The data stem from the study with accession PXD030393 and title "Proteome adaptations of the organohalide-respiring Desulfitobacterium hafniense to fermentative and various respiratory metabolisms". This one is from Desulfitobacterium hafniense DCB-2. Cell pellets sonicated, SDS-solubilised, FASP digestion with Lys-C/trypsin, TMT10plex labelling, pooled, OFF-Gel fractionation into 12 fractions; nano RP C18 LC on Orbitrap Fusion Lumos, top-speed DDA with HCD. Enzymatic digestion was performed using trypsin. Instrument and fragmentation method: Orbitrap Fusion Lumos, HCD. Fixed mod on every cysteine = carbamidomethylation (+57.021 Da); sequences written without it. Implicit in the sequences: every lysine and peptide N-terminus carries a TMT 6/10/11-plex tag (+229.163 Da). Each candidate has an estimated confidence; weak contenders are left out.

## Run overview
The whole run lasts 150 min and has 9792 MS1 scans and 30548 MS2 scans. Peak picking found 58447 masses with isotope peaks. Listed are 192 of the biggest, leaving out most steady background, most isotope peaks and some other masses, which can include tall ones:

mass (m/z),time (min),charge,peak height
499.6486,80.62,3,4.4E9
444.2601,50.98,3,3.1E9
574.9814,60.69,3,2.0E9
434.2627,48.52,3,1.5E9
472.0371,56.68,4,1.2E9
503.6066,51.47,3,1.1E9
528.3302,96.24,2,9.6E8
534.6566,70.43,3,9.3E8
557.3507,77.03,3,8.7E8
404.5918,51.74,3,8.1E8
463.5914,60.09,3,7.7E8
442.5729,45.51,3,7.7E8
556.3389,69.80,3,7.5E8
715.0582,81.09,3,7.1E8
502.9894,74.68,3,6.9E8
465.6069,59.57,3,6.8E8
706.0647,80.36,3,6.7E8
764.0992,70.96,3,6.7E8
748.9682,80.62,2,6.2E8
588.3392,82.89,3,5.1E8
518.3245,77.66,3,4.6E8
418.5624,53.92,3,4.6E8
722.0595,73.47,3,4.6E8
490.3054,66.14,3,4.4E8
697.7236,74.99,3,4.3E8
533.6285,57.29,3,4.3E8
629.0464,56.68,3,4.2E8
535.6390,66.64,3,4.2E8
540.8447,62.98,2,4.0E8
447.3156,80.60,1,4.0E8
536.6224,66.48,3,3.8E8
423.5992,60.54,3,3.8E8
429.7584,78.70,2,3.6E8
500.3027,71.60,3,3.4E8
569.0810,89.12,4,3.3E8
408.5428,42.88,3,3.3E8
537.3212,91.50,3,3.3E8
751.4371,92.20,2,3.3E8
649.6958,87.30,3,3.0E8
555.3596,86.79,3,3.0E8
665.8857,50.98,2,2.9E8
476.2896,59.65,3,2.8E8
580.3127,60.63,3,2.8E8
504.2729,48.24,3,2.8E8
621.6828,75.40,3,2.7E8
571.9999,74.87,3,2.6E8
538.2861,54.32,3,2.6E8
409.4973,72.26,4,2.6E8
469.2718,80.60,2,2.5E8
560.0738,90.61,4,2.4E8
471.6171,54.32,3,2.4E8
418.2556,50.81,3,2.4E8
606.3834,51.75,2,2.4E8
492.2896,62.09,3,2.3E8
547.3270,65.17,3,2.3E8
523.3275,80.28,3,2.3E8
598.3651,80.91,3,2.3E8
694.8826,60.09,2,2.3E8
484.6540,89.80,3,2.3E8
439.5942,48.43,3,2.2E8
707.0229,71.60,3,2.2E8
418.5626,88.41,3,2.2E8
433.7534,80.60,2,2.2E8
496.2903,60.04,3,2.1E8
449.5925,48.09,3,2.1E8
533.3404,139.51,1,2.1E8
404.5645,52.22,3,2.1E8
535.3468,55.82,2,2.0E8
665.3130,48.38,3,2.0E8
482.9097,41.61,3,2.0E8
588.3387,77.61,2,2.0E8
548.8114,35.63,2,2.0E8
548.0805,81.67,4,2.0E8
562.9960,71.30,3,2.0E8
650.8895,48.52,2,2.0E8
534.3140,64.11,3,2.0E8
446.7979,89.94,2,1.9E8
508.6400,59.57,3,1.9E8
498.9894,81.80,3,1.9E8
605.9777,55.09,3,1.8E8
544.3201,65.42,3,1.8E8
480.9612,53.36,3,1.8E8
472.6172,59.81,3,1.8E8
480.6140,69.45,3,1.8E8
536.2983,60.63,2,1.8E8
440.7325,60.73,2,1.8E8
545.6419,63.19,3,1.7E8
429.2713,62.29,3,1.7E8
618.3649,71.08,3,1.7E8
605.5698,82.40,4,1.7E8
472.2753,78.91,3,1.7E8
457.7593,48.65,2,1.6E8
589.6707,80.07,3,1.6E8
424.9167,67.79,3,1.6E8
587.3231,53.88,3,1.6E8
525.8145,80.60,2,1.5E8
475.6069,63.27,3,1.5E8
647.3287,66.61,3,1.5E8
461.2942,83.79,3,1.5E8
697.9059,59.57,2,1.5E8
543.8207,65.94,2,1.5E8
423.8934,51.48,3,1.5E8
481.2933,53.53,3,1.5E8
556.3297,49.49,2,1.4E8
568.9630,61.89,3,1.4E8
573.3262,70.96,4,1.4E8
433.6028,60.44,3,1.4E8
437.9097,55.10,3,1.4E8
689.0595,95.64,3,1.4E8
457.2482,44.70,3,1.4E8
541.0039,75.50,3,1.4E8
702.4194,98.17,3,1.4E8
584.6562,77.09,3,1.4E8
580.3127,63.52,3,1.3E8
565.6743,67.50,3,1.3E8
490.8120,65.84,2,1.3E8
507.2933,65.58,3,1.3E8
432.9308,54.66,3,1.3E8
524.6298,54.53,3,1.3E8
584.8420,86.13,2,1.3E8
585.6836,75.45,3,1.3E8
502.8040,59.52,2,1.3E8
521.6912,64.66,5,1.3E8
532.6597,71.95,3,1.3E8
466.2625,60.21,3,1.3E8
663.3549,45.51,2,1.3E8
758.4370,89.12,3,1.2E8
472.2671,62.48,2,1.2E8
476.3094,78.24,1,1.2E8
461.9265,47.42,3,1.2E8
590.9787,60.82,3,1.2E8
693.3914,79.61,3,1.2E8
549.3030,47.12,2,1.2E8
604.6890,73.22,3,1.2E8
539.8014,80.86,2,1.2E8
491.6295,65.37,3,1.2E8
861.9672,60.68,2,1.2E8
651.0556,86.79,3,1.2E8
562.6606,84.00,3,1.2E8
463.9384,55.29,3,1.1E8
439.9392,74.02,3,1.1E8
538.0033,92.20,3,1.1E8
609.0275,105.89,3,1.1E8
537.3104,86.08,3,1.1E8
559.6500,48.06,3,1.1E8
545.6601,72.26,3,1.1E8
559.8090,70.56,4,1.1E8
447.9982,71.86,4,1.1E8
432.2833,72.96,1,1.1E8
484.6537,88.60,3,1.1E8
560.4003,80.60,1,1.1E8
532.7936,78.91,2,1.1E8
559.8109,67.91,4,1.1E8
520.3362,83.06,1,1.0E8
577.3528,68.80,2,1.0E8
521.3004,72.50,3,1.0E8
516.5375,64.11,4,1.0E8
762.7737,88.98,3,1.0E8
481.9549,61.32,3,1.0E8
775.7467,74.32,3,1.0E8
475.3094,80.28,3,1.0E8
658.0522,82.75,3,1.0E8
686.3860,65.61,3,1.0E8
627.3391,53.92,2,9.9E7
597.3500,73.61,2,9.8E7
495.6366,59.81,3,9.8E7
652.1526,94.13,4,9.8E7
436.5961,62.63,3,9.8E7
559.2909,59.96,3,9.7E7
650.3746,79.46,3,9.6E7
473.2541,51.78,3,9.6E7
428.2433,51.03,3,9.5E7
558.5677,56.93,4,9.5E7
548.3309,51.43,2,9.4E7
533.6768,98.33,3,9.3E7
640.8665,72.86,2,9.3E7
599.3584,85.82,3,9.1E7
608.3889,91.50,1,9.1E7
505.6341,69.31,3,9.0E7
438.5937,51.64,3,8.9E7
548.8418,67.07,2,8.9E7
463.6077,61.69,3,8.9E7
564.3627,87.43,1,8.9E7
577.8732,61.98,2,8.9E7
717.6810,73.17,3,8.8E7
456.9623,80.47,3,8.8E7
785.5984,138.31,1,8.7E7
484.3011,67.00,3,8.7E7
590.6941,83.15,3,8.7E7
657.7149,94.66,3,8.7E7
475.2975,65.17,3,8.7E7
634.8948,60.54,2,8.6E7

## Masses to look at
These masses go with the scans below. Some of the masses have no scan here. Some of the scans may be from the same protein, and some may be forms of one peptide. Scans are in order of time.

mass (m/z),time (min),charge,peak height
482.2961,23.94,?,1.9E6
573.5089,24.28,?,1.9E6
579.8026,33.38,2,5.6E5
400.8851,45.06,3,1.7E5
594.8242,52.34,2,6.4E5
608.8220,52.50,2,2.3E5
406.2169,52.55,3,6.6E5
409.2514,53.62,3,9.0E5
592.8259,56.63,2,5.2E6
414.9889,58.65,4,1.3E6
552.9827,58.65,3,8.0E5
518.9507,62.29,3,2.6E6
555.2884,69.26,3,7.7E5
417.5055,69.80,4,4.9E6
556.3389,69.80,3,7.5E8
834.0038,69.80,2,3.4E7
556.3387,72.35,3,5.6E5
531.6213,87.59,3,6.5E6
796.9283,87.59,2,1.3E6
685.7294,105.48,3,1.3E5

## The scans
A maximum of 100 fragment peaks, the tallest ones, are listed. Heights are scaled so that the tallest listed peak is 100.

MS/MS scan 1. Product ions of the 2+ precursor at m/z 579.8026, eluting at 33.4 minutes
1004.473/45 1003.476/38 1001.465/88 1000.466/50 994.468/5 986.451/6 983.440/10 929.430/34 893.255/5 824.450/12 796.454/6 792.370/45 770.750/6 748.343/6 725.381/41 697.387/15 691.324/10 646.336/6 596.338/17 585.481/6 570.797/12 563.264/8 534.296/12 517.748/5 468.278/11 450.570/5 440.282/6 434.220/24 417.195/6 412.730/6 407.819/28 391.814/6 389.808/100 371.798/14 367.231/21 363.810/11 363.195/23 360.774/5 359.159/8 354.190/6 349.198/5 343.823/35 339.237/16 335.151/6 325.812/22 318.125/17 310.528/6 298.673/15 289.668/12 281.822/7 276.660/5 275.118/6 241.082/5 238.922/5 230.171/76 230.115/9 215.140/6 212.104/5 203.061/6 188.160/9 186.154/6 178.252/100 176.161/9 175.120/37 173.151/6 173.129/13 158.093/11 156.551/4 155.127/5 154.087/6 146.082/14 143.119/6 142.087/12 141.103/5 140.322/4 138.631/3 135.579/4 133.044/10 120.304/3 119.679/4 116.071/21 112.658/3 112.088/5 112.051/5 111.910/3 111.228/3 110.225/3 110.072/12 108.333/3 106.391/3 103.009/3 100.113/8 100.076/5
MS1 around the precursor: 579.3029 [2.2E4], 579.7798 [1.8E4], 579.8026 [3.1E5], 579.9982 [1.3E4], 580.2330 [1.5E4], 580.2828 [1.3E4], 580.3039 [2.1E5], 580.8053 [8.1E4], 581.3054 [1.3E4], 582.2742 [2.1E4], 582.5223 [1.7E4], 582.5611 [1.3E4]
Best match: HTQEVCR [99%]
Protein: Dihydrodipicolinate synthetase (Dhaf_1978, B8FRA3)
Ions assigned: H immonium (110.072) | R-NH3 immonium (112.088) | C(cam) immonium (133.044) | y1-NH3 (158.093) | y1 (175.120) | intact tag (230.171) | y2-NH3 (318.125) | y2 (335.151) | a1 (339.237) | b4-H2O²⁺ (354.190) | internal-TQE (359.159) | b4²⁺ (363.195) | b1 (367.231) | b5²⁺ (412.730) | y3-NH3 (417.195) | y3 (434.220) | a2 (440.282) | b2 (468.278) | y4 (563.264) | parent-H2O²⁺ (570.797) | b3 (596.338) | y5 (691.324) | a4 (697.387) | b4 (725.381) | y6 (792.370) | a5 (796.454) | b5 (824.450)

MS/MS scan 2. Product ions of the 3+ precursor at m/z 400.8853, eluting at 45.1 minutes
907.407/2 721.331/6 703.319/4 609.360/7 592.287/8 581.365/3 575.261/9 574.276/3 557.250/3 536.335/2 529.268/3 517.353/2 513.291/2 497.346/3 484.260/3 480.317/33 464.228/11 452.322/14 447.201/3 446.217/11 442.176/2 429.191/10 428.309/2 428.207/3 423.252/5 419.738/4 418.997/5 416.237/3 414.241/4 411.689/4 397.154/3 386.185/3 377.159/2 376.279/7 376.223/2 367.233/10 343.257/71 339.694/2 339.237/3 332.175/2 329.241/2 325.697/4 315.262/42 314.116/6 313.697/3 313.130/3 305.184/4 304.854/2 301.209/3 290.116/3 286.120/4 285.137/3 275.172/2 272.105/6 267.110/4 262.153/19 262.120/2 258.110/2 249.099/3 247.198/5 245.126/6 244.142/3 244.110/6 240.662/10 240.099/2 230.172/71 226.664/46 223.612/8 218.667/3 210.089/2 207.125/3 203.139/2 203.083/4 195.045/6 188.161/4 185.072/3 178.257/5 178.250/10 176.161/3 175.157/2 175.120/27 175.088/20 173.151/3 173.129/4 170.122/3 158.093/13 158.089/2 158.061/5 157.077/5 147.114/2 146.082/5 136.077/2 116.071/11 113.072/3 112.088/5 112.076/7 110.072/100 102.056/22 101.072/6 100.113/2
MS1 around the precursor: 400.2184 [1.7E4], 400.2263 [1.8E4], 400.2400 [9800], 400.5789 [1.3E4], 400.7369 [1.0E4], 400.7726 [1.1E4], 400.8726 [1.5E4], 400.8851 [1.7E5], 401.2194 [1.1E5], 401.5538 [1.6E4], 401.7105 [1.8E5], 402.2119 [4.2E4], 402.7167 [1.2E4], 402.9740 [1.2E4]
Best match: LHEQW(+15.99)SR [90%]
Protein: VUT family protein (Dhaf_3218, B8G1I5)
Ions assigned: Q immonium (101.072) | E immonium (102.056) | H immonium (110.072) | R-NH3 immonium (112.088) | y1-NH3 (158.093) | y1 (175.120) | y3-H2O²⁺ (223.612) | intact tag (230.172) | internal-EQ-H2O (240.099) | b2²⁺ (240.662) | y2-H2O (244.142) | y2-NH3 (245.126) | internal-HE-H2O (249.099) | internal-EQ (258.110) | internal-W(+15.99)S-CO (262.120) | y2 (262.153) | internal-HE (267.110) | internal-W(+15.99)S-H2O (272.105) | internal-W(+15.99)S (290.116) | b3²⁺ (305.184) | a1 (315.262) | b1 (343.257) | y3-H2O (446.217) | y3-NH3 (447.201) | a2 (452.322) | y3 (464.228) | b2 (480.317) | y4-H2O (574.276) | y4-NH3 (575.261) | a3 (581.365) | y4 (592.287) | b3 (609.360) | y5-H2O (703.319) | y5 (721.331)

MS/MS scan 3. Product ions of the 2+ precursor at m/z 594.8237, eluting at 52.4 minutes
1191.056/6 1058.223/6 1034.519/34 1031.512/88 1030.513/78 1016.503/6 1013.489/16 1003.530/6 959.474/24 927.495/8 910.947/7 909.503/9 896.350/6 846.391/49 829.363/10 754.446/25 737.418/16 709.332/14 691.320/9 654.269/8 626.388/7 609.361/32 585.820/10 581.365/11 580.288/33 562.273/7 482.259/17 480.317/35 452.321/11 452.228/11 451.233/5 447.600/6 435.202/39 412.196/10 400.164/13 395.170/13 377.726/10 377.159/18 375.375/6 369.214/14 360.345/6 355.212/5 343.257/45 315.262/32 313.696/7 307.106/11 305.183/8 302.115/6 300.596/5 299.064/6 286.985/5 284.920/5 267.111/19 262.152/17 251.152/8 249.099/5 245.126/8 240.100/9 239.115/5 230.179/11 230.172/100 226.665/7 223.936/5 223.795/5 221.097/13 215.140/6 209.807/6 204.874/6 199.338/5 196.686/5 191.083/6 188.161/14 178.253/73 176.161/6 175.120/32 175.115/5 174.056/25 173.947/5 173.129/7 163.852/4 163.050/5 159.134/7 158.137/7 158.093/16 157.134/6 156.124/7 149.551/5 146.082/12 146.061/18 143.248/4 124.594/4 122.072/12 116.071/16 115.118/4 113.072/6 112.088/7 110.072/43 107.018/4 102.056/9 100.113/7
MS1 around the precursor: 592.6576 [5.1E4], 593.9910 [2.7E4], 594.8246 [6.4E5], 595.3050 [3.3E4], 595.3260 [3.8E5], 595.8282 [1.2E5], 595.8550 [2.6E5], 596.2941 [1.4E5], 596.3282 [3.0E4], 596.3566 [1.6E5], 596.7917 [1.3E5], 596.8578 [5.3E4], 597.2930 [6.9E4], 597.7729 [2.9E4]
Compared with scan 2, the neutral mass is about 12.00 Da lighter. The peaks in common include that scan's b1, b2, b3, y1 and y2. Shifted by that mass: that scan's y3 to 452.228, y4 to 580.288, y5 to 709.332.
Best match: LHEQW(+3.99)SR [90%]
Protein: VUT family protein (Dhaf_3218, B8G1I5)
Ions assigned: E immonium (102.056) | H immonium (110.072) | R-NH3 immonium (112.088) | y1-NH3 (158.093) | y1 (175.120) | intact tag (230.172) | y2-NH3 (245.126) | y2 (262.152) | a1 (315.262) | b1 (343.257) | b4²⁺ (369.214) | internal-HEQ-H2O (377.159) | internal-HEQ (395.170) | y3-NH3 (435.202) | y3 (452.228) | a2 (452.321) | b2 (480.317) | y4-H2O (562.273) | y4 (580.288) | a3 (581.365) | parent-H2O²⁺ (585.820) | b3 (609.361) | y5-H2O (691.320) | y5 (709.332) | b4 (737.418) | y6-NH3 (829.363) | y6 (846.391) | b5 (927.495)

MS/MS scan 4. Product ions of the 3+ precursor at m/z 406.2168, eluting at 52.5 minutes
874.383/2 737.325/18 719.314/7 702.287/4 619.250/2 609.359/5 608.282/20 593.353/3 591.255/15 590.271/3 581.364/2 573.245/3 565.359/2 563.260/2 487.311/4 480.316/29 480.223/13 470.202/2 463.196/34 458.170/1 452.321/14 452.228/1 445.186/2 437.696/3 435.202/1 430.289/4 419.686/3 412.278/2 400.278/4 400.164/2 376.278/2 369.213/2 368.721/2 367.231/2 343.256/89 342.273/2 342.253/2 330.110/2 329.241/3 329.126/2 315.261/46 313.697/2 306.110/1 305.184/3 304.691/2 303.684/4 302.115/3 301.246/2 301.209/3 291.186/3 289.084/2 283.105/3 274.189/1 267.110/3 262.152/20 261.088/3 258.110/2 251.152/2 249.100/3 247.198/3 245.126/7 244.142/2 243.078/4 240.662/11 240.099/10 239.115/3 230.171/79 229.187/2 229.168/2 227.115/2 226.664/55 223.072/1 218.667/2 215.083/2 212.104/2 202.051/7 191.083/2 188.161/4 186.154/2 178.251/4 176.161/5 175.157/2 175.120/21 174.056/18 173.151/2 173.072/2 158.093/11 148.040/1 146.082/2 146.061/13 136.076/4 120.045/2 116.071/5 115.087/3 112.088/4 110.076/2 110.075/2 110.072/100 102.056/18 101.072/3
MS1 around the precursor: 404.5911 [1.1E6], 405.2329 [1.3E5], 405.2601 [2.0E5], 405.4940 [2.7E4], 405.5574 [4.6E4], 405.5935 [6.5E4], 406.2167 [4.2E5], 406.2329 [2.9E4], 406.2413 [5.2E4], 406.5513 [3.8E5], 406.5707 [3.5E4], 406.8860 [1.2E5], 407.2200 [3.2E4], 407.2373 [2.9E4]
Against scan 2, this peptide measures about 15.99 Da heavier. Shared peaks include that scan's b1, b2, b2²⁺, b3, b3²⁺, y1 and y2. Shifted by that mass: scan 2's y3 to 480.223, y4 to 608.282, y5 to 737.325.
Best match: LHEQW(+31.99)SR [90%]
Protein: VUT family protein (Dhaf_3218, B8G1I5)
Ions assigned: Q immonium (101.072) | E immonium (102.056) | H immonium (110.072) | R-NH3 immonium (112.088) | y1-NH3 (158.093) | y1 (175.120) | intact tag (230.171) | internal-HE-CO (239.115) | internal-EQ-H2O (240.099) | b2²⁺ (240.662) | y2-H2O (244.142) | y2-NH3 (245.126) | internal-HE-H2O (249.100) | internal-EQ (258.110) | y2 (262.152) | internal-HE (267.110) | b3²⁺ (305.184) | internal-W(+31.99)S (306.110) | a1 (315.261) | b1 (343.256) | b4²⁺ (369.213) | y6²⁺ (437.696) | a2 (452.321) | y3-NH3 (463.196) | y3 (480.223) | b2 (480.316) | a3 (581.364) | y4-H2O (590.271) | y4-NH3 (591.255) | y4 (608.282) | b3 (609.359) | y5-H2O (719.314) | y5 (737.325) | y6 (874.383)

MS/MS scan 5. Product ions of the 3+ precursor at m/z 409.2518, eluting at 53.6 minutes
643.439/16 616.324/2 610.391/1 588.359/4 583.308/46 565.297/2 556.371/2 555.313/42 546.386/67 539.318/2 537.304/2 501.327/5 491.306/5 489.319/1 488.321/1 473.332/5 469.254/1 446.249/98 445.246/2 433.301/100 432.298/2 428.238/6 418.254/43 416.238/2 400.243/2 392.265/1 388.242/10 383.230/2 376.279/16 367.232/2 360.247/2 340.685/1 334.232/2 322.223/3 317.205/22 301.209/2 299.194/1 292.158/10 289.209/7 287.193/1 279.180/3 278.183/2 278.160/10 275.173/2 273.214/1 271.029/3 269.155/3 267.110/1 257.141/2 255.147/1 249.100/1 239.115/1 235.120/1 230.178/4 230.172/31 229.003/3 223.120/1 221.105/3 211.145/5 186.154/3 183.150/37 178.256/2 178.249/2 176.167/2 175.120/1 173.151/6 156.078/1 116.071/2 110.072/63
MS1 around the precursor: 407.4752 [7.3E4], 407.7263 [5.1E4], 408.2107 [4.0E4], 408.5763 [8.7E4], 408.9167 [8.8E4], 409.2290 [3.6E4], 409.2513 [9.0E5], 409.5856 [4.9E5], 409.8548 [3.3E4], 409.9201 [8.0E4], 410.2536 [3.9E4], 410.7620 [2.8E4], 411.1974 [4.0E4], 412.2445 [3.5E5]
Best match: SEHPLGK [99%]
Protein: Cd(2+)-exporting ATPase (Dhaf_0093, B8FY57)
Ions assigned: H immonium (110.072) | internal-PL-CO (183.150) | internal-PL (211.145) | intact tag (230.172) | internal-HP (235.120) | internal-EH-CO (239.115) | internal-EH-H2O (249.100) | internal-EH (267.110) | a1 (289.209) | b3²⁺ (292.158) | b1 (317.205) | y4²⁺ (322.223) | b4²⁺ (340.685) | y1 (376.279) | a2 (418.254) | b2-H2O (428.238) | y2 (433.301) | b2 (446.249) | y3 (546.386) | a3 (555.313) | b3-H2O (565.297) | b3 (583.308) | y4 (643.439)

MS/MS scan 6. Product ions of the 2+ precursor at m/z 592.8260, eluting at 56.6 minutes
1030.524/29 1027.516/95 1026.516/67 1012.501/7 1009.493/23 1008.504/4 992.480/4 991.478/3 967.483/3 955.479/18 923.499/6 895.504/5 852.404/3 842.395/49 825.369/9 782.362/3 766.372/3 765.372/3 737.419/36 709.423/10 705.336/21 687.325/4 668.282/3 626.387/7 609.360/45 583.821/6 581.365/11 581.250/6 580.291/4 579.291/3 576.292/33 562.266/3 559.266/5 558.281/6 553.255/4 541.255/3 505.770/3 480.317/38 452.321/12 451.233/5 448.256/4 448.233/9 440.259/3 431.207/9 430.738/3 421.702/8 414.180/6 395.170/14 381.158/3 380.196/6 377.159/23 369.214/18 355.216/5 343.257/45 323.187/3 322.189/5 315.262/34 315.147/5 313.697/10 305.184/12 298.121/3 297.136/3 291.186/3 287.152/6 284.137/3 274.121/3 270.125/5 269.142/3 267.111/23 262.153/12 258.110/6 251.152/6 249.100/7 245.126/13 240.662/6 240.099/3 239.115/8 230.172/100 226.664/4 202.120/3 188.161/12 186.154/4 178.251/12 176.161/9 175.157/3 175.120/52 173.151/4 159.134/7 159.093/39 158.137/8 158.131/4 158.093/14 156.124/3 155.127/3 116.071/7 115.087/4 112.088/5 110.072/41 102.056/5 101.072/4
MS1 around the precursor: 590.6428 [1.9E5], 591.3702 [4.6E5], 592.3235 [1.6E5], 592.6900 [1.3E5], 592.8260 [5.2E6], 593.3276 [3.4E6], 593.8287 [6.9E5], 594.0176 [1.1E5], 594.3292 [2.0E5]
Against scan 3, this peptide measures about 4.00 Da lighter. The peaks in common include scan 3's b1, b2, b3, b4, b4²⁺, y1 and y2. Moved by the same mass: scan 3's b5 to 923.499, y3 to 448.233, y4 to 576.292, y5 to 705.336, y6 to 842.395.
Best match: LHEQWSR [99%]
Protein: VUT family protein (Dhaf_3218, B8G1I5)
Ions assigned: Q immonium (101.072) | E immonium (102.056) | H immonium (110.072) | R-NH3 immonium (112.088) | y1-NH3 (158.093) | W immonium (159.093) | y1 (175.120) | intact tag (230.172) | internal-HE-CO (239.115) | internal-EQ-H2O (240.099) | y2-NH3 (245.126) | internal-HE-H2O (249.100) | internal-EQ (258.110) | y2 (262.153) | internal-HE (267.111) | internal-WS (274.121) | internal-QW-CO (287.152) | internal-QW (315.147) | a1 (315.262) | b1 (343.257) | b4²⁺ (369.214) | internal-HEQ-H2O (377.159) | internal-HEQ (395.170) | y6²⁺ (421.702) | y3-NH3 (431.207) | y3 (448.233) | a2 (452.321) | b2 (480.317) | b6²⁺ (505.770) | y4-H2O (558.281) | y4-NH3 (559.266) | y4 (576.292) | internal-HEQW (581.250) | a3 (581.365) | parent-H2O²⁺ (583.821) | b3 (609.360) | y5-H2O (687.325) | y5 (705.336) | a4 (709.423) | b4 (737.419) | y6-NH3 (825.369) | y6 (842.395) | a5 (895.504) | b5 (923.499)

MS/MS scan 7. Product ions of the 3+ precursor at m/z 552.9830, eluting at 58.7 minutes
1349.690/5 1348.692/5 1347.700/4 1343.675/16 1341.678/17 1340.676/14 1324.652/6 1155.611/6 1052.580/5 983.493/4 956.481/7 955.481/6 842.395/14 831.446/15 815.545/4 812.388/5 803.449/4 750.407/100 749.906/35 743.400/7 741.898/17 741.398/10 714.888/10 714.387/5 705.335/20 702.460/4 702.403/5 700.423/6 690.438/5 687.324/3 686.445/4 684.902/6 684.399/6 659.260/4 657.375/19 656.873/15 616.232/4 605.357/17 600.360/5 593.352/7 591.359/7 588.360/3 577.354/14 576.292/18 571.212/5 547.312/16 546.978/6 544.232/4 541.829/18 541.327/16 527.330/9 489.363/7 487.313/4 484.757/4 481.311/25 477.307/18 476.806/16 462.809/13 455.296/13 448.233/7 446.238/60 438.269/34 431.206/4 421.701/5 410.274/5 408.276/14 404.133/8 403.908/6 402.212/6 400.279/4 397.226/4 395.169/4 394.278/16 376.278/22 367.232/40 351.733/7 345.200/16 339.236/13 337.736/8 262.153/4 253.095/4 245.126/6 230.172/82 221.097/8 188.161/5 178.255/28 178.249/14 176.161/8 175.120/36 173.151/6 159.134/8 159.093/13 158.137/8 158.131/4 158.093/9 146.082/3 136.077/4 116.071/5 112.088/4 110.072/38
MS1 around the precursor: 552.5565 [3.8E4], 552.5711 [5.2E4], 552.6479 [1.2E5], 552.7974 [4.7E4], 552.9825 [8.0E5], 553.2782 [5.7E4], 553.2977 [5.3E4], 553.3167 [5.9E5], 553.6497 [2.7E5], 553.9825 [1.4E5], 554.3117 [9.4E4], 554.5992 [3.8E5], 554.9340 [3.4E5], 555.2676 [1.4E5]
Relative to scan 6, the neutral mass is about 472.29 Da heavier. Shared peaks include scan 6's y1, y2, y3, y4, y5, y6 and y6²⁺. Moved by the same mass, divided by the ion's charge: that scan's b1 to 815.545 (b3 here), b4²⁺ to 605.357 (b6²⁺ here).
Best match: DKLHEQWSR [99%]
Protein: VUT family protein (Dhaf_3218, B8G1I5)
Ions assigned: H immonium (110.072) | R-NH3 immonium (112.088) | y1-NH3 (158.093) | W immonium (159.093) | y1 (175.120) | intact tag (230.172) | y2-NH3 (245.126) | y2 (262.153) | b1 (345.200) | b2²⁺ (351.733) | internal-HEQ (395.169) | b3²⁺ (408.276) | y6²⁺ (421.701) | y3-NH3 (431.206) | y3 (448.233) | b4²⁺ (476.806) | b4²⁺ 13C (477.307) | b5²⁺ (541.327) | b5²⁺ 13C (541.829) | parent-H2O³⁺ (546.978) | parent-NH3³⁺ (547.312) | y4 (576.292) | b6²⁺ (605.357) | y8²⁺ (656.873) | y8²⁺ 13C (657.375) | y5-H2O (687.324) | b2 (702.460) | y5 (705.335) | b3 (815.545) | y6 (842.395) | y7 (955.481)

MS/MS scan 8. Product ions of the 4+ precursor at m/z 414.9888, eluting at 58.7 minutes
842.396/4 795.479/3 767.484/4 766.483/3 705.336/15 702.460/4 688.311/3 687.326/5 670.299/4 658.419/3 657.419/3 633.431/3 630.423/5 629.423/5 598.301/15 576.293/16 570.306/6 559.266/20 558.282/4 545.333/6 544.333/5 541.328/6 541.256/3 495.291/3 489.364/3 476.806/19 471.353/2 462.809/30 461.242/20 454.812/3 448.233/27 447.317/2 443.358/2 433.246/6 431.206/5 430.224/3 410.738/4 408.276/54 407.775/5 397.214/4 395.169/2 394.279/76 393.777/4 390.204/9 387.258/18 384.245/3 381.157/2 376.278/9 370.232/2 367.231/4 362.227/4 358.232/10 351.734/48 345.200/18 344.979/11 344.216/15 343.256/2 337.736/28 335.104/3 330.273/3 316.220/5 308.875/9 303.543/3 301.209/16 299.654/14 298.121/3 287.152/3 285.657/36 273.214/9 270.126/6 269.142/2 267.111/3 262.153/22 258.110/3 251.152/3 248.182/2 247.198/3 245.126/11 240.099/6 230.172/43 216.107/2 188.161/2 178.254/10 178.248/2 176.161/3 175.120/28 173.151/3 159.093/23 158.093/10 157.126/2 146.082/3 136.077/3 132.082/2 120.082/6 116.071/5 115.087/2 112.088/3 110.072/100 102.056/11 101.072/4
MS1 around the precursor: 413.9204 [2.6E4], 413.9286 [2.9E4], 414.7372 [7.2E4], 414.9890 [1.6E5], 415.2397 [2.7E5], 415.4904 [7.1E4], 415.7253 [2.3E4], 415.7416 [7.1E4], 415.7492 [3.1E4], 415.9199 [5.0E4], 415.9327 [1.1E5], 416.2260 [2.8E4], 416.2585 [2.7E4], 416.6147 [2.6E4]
Same neutral mass as scan 7, at another charge and at about the same time. Shared peaks include scan 7's b4²⁺, b5²⁺, y1, y2, y3, y4, y5 and y6.
Best match: DKLHEQWSR [99%]
Protein: VUT family protein (Dhaf_3218, B8G1I5)
Ions assigned: Q immonium (101.072) | E immonium (102.056) | H immonium (110.072) | R-NH3 immonium (112.088) | y1-NH3 (158.093) | W immonium (159.093) | y1 (175.120) | y3-NH3²⁺ (216.107) | intact tag (230.172) | internal-EQ-H2O (240.099) | y2-NH3 (245.126) | internal-LH (251.152) | internal-EQ (258.110) | y2 (262.153) | internal-HE (267.111) | b1 (345.200) | b2²⁺ (351.734) | internal-HEQ (395.169) | b3²⁺ (408.276) | y3-H2O (430.224) | y3-NH3 (431.206) | internal-KL-CO (443.358) | y3 (448.233) | internal-KL (471.353) | b4²⁺ (476.806) | b5²⁺ (541.328) | y4-H2O (558.282) | y4-NH3 (559.266) | y4 (576.293) | y5-H2O (687.326) | y5-NH3 (688.311) | b2 (702.460) | y5 (705.336) | y6 (842.396)

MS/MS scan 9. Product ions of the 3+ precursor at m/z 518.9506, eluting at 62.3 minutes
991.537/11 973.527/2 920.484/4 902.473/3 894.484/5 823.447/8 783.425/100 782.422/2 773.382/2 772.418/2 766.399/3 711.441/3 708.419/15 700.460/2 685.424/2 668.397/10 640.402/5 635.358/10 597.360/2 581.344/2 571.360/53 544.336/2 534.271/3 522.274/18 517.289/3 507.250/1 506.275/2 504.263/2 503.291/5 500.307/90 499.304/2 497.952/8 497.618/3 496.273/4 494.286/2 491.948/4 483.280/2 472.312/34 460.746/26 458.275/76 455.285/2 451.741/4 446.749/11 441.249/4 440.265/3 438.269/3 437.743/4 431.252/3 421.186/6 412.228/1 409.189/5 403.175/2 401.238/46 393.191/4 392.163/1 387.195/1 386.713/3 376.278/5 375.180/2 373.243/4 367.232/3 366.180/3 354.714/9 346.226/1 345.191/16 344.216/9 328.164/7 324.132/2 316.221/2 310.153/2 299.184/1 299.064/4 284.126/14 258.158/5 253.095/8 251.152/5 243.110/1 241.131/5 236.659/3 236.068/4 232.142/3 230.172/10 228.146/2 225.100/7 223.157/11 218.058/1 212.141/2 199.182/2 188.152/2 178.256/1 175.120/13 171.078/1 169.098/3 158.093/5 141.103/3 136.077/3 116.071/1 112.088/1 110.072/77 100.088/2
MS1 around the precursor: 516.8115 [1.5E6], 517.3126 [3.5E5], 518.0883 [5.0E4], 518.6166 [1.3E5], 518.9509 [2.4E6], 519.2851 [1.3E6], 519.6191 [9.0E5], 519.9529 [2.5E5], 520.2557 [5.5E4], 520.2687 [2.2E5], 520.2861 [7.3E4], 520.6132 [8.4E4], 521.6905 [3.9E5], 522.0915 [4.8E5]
Best match: NGVPADHIISM(+15.99)R [99%]
Protein: ATPase (Dhaf_4874, B8G0D2)
Ions assigned: H immonium (110.072) | R-NH3 immonium (112.088) | internal-PA-CO (141.103) | y1-NH3 (158.093) | internal-PA (169.098) | y1 (175.120) | internal-HI-CO (223.157) | internal-DH-CO (225.100) | intact tag (230.172) | internal-HI (251.152) | internal-DH (253.095) | y2-CH4SO (258.158) | internal-PAD (284.126) | a1 (316.221) | internal-ADH (324.132) | b1 (344.216) | y3-CH4SO (345.191) | y6-CH4SO²⁺ (354.714) | internal-DHI (366.180) | a2 (373.243) | y6²⁺ (386.713) | y3-NH3 (392.163) | b2 (401.238) | y3 (409.189) | internal-PADH (421.186) | b7-H2O²⁺ (451.741) | y4-CH4SO (458.275) | b7²⁺ (460.746) | a3 (472.312) | b3-NH3 (483.280) | parent-CH4SO³⁺ (497.618) | b3 (500.307) | y4-H2O (504.263) | b8²⁺ (517.289) | y4 (522.274) | internal-PADHI (534.271) | y5-CH4SO (571.360) | b4 (597.360) | y5 (635.358) | a5 (640.402) | b5 (668.397) | y6-CH4SO (708.419) | b6-NH3 (766.399) | y6 (772.418) | b6 (783.425) | y7-CH4SO (823.447) | y8-CH4SO (894.484) | b7-H2O (902.473) | b7 (920.484) | y9-CH4SO (991.537)

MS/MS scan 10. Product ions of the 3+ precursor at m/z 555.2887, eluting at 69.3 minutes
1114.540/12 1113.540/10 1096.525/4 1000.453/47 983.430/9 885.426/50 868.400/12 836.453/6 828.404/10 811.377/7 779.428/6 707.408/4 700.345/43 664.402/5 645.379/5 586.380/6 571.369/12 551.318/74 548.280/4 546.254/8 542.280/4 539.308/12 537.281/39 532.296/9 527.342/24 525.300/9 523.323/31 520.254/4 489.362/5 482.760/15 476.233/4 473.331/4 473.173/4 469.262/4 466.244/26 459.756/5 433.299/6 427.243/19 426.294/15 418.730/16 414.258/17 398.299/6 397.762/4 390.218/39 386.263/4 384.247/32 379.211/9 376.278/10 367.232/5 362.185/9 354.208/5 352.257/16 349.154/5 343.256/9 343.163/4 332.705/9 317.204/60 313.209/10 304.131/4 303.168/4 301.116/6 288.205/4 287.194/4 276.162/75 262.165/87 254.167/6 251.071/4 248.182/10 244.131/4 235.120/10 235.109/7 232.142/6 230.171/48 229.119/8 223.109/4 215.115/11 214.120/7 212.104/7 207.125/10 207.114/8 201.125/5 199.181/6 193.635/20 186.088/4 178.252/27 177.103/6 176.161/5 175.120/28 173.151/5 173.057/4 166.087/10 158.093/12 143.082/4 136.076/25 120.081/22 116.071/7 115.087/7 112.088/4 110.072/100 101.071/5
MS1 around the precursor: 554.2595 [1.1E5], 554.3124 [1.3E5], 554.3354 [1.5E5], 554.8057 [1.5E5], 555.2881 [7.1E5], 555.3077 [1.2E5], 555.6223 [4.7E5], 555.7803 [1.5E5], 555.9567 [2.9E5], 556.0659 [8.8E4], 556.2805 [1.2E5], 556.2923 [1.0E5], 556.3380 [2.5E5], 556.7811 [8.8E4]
Best match: SPHLDGQYASFGR [99%]
Protein: Peptidyl-prolyl cis-trans isomerase (Dhaf_2997, B8FYU7)
Ions assigned: Q immonium (101.071) | H immonium (110.072) | R-NH3 immonium (112.088) | F immonium (120.081) | Y immonium (136.076) | y1-NH3 (158.093) | internal-DG (173.057) | y1 (175.120) | internal-GQ (186.088) | internal-LD-CO (201.125) | internal-YA-CO (207.114) | internal-PH-CO (207.125) | y2-NH3 (215.115) | internal-LD (229.119) | intact tag (230.171) | y2 (232.142) | internal-YA (235.109) | internal-PH (235.120) | b3²⁺ (276.162) | internal-DGQ (301.116) | b1 (317.204) | b4²⁺ (332.705) | internal-GQY (349.154) | y3-NH3 (362.185) | y3 (379.211) | a2 (386.263) | b5²⁺ (390.218) | b2 (414.258) | b6²⁺ (418.730) | y4 (466.244) | b7²⁺ (482.760) | y5-NH3 (520.254) | a3 (523.323) | y5 (537.281) | b3 (551.318) | b4 (664.402) | y6 (700.345) | b5 (779.428) | y7-NH3 (811.377) | y7 (828.404) | b6 (836.453) | y8-NH3 (868.400) | y8 (885.426) | y9-NH3 (983.430) | y9 (1000.453) | y10 (1113.540) | y10 13C (1114.540)

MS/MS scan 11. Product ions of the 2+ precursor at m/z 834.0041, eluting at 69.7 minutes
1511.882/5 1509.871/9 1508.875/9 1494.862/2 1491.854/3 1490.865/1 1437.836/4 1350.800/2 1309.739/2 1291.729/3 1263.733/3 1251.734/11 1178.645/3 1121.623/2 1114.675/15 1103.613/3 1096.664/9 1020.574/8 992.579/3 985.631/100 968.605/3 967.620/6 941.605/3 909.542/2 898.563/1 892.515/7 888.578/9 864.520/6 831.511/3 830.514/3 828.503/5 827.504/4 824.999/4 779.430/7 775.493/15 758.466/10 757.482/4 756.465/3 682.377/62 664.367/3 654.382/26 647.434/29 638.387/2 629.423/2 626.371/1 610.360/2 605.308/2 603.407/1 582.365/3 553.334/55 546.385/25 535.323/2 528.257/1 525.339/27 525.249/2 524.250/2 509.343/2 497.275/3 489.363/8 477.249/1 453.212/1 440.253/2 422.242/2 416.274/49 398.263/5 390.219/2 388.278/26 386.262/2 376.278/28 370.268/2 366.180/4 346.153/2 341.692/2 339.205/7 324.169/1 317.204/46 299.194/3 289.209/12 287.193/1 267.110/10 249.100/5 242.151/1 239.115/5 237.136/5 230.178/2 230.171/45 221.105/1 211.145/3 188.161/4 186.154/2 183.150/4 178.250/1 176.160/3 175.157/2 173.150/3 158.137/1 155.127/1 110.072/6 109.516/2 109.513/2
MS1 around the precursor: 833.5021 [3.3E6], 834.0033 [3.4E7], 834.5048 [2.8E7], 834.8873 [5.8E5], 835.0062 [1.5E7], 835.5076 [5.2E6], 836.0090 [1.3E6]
Best match: SVHEPLQTGLK [99%]
Protein: ATP synthase subunit alpha (atpA, B8FZ36)
Ions assigned: H immonium (110.072) | internal-PL-CO (183.150) | internal-PL (211.145) | intact tag (230.171) | internal-VH (237.136) | internal-HE-CO (239.115) | internal-LQ (242.151) | internal-HE-H2O (249.100) | internal-HE (267.110) | a1 (289.209) | b1 (317.204) | internal-PLQ (339.205) | internal-VHE (366.180) | y1 (376.278) | a2 (388.278) | b5²⁺ (390.219) | b2-H2O (398.263) | b2 (416.274) | internal-PLQT (440.253) | internal-HEPL (477.249) | y2 (489.363) | internal-PLQTG (497.275) | a3 (525.339) | b3-H2O (535.323) | y3 (546.385) | b3 (553.334) | internal-PLQTGL (610.360) | y9²⁺ (626.371) | y4-H2O (629.423) | y4 (647.434) | a4 (654.382) | b4-H2O (664.367) | b4 (682.377) | y5-H2O (757.482) | y5-NH3 (758.466) | y5 (775.493) | b5 (779.430) | parent-H2O²⁺ (824.999) | a6 (864.520) | y6 (888.578) | b6 (892.515) | y7-H2O (967.620) | y7-NH3 (968.605) | y7 (985.631) | a7 (992.579) | b7 (1020.574) | y8-H2O (1096.664) | b8-H2O (1103.613) | y8 (1114.675) | b8 (1121.623) | b9 (1178.645) | y9 (1251.734) | a10 (1263.733) | b10 (1291.729) | y10 (1350.800)

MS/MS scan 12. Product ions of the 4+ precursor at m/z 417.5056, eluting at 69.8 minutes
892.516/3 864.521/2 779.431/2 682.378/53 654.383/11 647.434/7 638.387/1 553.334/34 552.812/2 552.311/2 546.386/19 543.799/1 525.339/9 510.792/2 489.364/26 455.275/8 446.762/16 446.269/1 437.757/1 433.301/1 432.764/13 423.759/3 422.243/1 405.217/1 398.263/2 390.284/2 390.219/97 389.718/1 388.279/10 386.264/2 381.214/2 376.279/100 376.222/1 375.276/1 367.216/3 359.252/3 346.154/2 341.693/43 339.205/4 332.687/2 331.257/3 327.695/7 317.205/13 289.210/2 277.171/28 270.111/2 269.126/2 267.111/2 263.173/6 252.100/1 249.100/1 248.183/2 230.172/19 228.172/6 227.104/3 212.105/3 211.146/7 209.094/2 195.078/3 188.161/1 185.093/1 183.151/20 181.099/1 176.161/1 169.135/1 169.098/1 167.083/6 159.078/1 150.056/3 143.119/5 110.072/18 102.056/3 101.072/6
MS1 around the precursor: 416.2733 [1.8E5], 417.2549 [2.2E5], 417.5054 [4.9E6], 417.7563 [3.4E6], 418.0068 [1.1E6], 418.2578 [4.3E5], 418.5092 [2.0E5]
Same neutral mass as scan 11, in a different charge state and at about the same time. Recurring here: that scan's b4, b5, b5²⁺, b6, y1, y2, y3 and y4.
Best match: SVHEPLQTGLK [99%]
Protein: ATP synthase subunit alpha (atpA, B8FZ36)
Ions assigned: Q immonium (101.072) | E immonium (102.056) | H immonium (110.072) | internal-TG (159.078) | internal-PL-CO (183.151) | internal-EP-H2O (209.094) | internal-PL (211.146) | internal-EP (227.104) | intact tag (230.172) | internal-HE-H2O (249.100) | internal-HE (267.111) | b3²⁺ (277.171) | a1 (289.210) | b1 (317.205) | b4-H2O²⁺ (332.687) | internal-PLQ (339.205) | b4²⁺ (341.693) | y1-NH3 (359.252) | y1 (376.279) | b5-H2O²⁺ (381.214) | a2 (388.279) | b5²⁺ (390.219) | b2-H2O (398.263) | b6-H2O²⁺ (437.757) | b6²⁺ (446.762) | y2 (489.364) | b7²⁺ (510.792) | a3 (525.339) | y3 (546.386) | b8-H2O²⁺ (552.311) | b8-H2O²⁺ 13C (552.812) | b3 (553.334) | y4 (647.434) | a4 (654.383) | b4 (682.378) | b5 (779.431) | a6 (864.521) | b6 (892.516)

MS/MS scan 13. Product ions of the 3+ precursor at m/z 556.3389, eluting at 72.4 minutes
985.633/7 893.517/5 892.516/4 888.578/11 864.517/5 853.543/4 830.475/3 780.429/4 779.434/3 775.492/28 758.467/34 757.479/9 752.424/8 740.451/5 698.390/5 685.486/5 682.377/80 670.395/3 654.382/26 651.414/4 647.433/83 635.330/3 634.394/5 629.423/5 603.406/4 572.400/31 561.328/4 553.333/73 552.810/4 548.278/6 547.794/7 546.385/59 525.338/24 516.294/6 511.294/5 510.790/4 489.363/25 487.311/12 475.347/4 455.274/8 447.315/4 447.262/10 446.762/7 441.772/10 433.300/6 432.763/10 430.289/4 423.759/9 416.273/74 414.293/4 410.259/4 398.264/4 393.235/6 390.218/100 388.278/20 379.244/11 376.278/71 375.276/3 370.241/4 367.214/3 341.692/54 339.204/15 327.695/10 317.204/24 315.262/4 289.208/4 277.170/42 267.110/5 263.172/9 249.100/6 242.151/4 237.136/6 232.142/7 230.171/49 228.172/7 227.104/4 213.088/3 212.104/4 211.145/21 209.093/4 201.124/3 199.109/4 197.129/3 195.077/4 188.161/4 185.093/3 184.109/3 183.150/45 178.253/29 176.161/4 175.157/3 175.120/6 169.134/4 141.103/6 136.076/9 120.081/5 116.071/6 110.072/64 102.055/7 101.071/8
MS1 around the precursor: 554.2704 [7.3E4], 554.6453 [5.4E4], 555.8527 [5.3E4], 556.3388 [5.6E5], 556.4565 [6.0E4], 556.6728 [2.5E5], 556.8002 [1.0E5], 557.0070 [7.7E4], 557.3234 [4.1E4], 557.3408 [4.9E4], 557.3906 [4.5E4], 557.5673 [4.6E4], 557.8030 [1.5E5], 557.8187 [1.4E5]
Same neutral mass as scan 11, at another charge, but 3 min later. Recurring here: that scan's b6, y1, y2, y3, y4, y5, y6 and y7.
Best match: SVHEPLQTGLK [99%]
Protein: ATP synthase subunit alpha (atpA, B8FZ36)
Ions assigned: Q immonium (101.071) | E immonium (102.055) | H immonium (110.072) | internal-PL-CO (183.150) | internal-EP-CO (199.109) | internal-EP-H2O (209.093) | internal-PL (211.145) | internal-EP (227.104) | intact tag (230.171) | internal-VH (237.136) | internal-LQ (242.151) | internal-HE-H2O (249.100) | internal-HE (267.110) | b3²⁺ (277.170) | a1 (289.208) | b1 (317.204) | internal-PLQ (339.204) | b4²⁺ (341.692) | y1 (376.278) | y5-H2O²⁺ (379.244) | a2 (388.278) | b5²⁺ (390.218) | b2-H2O (398.264) | b2 (416.273) | b6²⁺ (446.762) | y2 (489.363) | b7²⁺ (510.790) | a3 (525.338) | y3 (546.385) | b3 (553.333) | y4-H2O (629.423) | y4 (647.433) | a4 (654.382) | b4 (682.377) | y5-H2O (757.479) | y5-NH3 (758.467) | y5 (775.492) | b5 (779.434) | a6 (864.517) | y6 (888.578) | b6 (892.516) | y7 (985.633)

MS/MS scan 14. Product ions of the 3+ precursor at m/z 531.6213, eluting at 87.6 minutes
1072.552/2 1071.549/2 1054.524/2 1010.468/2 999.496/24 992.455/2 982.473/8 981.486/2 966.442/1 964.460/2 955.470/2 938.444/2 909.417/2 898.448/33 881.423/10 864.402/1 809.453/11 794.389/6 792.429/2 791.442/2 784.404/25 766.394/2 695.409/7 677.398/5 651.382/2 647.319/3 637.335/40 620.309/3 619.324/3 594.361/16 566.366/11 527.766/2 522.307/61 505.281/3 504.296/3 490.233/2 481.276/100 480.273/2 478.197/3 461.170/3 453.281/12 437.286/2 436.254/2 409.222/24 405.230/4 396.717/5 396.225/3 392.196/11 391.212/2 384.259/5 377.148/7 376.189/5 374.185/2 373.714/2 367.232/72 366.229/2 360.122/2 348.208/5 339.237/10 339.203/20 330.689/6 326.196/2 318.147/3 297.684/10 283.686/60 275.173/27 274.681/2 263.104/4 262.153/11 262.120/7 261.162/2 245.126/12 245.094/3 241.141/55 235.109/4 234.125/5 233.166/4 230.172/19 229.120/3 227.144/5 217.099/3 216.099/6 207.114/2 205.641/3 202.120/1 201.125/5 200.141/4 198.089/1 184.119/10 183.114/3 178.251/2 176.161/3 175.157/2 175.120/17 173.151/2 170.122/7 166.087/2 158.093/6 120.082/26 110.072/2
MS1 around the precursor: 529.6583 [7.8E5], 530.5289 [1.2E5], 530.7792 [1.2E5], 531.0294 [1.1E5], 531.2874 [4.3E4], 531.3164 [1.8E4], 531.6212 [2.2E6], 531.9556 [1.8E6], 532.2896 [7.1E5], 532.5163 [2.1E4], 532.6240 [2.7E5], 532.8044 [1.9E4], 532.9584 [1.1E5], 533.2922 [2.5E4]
Best match: HNITNFDLFSR [99%]
Protein: ATPase (Dhaf_4874, B8G0D2)
Ions assigned: H immonium (110.072) | F immonium (120.082) | y1-NH3 (158.093) | y1 (175.120) | b1²⁺ (184.119) | internal-TN-H2O (198.089) | internal-DL-CO (201.125) | internal-FS-CO (207.114) | internal-TN (216.099) | internal-FS-H2O (217.099) | internal-DL (229.120) | intact tag (230.172) | internal-LF-CO (233.166) | internal-NF-CO (234.125) | internal-FS (235.109) | b2²⁺ (241.141) | y2-NH3 (245.126) | internal-LF (261.162) | internal-NF (262.120) | y2 (262.153) | internal-FD (263.104) | b3²⁺ (297.684) | b4-H2O²⁺ (339.203) | a1 (339.237) | b4²⁺ (348.208) | b1 (367.232) | internal-FDL (376.189) | internal-NFD (377.148) | y3-H2O (391.212) | y3-NH3 (392.196) | b5-H2O²⁺ (396.225) | b5-NH3²⁺ (396.717) | b5²⁺ (405.230) | y3 (409.222) | a2 (453.281) | internal-TNFD (478.197) | b2 (481.276) | internal-NFDL (490.233) | y4-H2O (504.296) | y4-NH3 (505.281) | y4 (522.307) | b7-NH3²⁺ (527.766) | a3 (566.366) | b3 (594.361) | y5-H2O (619.324) | y5-NH3 (620.309) | y5 (637.335) | b4-H2O (677.398) | b4 (695.409) | y6-H2O (766.394) | y6 (784.404) | b5-H2O (791.442) | b5-NH3 (792.429) | b5 (809.453) | y7-NH3 (881.423) | y7 (898.448) | y8-H2O (981.486) | y8-NH3 (982.473) | y8 (999.496) | b7-NH3 (1054.524) | b7 (1071.549) | b7 13C (1072.552)

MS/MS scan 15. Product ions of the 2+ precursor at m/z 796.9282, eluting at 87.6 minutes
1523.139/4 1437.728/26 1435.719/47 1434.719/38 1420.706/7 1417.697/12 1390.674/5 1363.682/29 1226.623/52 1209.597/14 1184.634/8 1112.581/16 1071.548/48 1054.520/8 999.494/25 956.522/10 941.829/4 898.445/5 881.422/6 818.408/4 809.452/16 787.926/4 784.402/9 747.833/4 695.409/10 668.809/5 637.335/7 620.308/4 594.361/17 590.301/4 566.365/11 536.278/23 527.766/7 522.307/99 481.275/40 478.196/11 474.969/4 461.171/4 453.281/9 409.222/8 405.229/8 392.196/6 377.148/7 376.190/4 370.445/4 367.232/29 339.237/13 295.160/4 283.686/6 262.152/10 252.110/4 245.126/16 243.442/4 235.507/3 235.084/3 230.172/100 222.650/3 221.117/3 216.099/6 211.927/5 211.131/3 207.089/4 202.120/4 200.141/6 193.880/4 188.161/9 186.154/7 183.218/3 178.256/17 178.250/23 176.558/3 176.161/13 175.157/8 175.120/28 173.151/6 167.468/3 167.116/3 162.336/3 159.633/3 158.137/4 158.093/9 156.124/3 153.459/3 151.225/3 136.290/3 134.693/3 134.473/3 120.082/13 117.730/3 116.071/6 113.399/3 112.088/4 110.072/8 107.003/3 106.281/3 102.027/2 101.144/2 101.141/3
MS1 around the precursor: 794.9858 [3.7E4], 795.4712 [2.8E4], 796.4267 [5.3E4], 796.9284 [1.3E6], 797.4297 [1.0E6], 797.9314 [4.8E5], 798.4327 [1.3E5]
The same neutral mass as scan 14, at another charge and at about the same time. Recurring here: that scan's y1, y2, y3, y4, y5, y6, y7 and y8.
Best match: HNITNFDLFSR [99%]
Protein: ATPase (Dhaf_4874, B8G0D2)
Ions assigned: H immonium (110.072) | R-NH3 immonium (112.088) | F immonium (120.082) | y1-NH3 (158.093) | y1 (175.120) | internal-TN (216.099) | intact tag (230.172) | y2-NH3 (245.126) | y2 (262.152) | a1 (339.237) | b1 (367.232) | internal-FDL (376.190) | internal-NFD (377.148) | y3-NH3 (392.196) | b5²⁺ (405.229) | y3 (409.222) | a2 (453.281) | internal-TNFD (478.196) | b2 (481.275) | y4 (522.307) | b7-NH3²⁺ (527.766) | b7²⁺ (536.278) | a3 (566.365) | b3 (594.361) | y5-NH3 (620.308) | y5 (637.335) | b4 (695.409) | y6 (784.402) | parent-H2O²⁺ (787.926) | b5 (809.452) | y7-NH3 (881.422) | y7 (898.445) | b6 (956.522) | y8 (999.494) | b7-NH3 (1054.520) | b7 (1071.548) | y9 (1112.581) | b8 (1184.634) | y10-NH3 (1209.597) | y10 (1226.623)

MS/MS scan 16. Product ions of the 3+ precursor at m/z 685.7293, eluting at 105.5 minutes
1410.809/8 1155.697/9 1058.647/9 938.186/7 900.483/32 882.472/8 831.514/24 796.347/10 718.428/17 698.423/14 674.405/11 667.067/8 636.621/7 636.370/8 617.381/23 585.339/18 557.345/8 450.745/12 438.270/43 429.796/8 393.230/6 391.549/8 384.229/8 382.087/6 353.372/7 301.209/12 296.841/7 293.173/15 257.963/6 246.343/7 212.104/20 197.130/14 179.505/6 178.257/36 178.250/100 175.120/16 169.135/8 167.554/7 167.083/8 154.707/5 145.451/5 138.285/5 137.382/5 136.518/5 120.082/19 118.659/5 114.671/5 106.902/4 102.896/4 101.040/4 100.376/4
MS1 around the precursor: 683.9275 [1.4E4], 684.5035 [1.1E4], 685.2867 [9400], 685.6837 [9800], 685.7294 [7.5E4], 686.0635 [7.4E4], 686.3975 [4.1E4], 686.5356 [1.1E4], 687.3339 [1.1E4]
Best match: AHFLSDPNLITPVFVR [99%]
Protein: Catalase (Dhaf_1646, B8FPG7)
Ions assigned: F immonium (120.082) | internal-PV-CO (169.135) | y1 (175.120) | internal-PV (197.130) | internal-PN (212.104) | b3²⁺ (293.173) | b1 (301.209) | b5-H2O²⁺ (384.229) | b5²⁺ (393.230) | b2 (438.270) | b6²⁺ (450.745) | a3 (557.345) | b3 (585.339) | y5 (617.381) | b4 (698.423) | y6 (718.428) | y7 (831.514) | b6-H2O (882.472) | b6 (900.483) | y9 (1058.647) | y10 (1155.697)

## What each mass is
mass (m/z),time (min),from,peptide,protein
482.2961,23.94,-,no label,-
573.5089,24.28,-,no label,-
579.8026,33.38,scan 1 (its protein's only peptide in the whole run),HTQEVCR,Dihydrodipicolinate synthetase (B8FRA3) (rests on one peptide)
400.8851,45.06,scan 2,LHEQW(+15.99)SR,VUT family protein (B8G1I5)
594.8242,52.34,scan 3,LHEQW(+3.99)SR,VUT family protein (B8G1I5)
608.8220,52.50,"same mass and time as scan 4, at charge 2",LHEQW(+31.99)SR,VUT family protein (B8G1I5)
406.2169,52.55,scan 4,LHEQW(+31.99)SR,VUT family protein (B8G1I5)
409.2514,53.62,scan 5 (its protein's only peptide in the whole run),SEHPLGK,Cd(2+)-exporting ATPase (B8FY57) (rests on one peptide)
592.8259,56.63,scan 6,LHEQWSR,VUT family protein (B8G1I5)
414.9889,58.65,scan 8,DKLHEQWSR,VUT family protein (B8G1I5)
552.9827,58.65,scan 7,DKLHEQWSR,VUT family protein (B8G1I5)
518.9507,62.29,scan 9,NGVPADHIISM(+15.99)R,ATPase (B8G0D2)
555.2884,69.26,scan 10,SPHLDGQYASFGR,Peptidyl-prolyl cis-trans isomerase (B8FYU7)
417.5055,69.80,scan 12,SVHEPLQTGLK,atpA
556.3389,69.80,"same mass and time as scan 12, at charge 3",SVHEPLQTGLK,atpA
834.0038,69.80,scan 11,SVHEPLQTGLK,atpA
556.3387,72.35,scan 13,SVHEPLQTGLK,atpA
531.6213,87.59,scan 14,HNITNFDLFSR,ATPase (B8G0D2)
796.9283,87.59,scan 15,HNITNFDLFSR,ATPase (B8G0D2)
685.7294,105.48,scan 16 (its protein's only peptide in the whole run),AHFLSDPNLITPVFVR,Catalase (B8FPG7) (rests on one peptide)

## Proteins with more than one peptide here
- Scans 2, 3, 4, 6, 7 and 8: 2 peptides of VUT family protein (Dhaf_3218, B8G1I5). These scans cover residues 42-50 of its 170 residues.
- Scans 9, 14 and 15: 2 peptides of ATPase (Dhaf_4874, B8G0D2). These scans cover residues 45-56 and 205-215 of its 399 residues.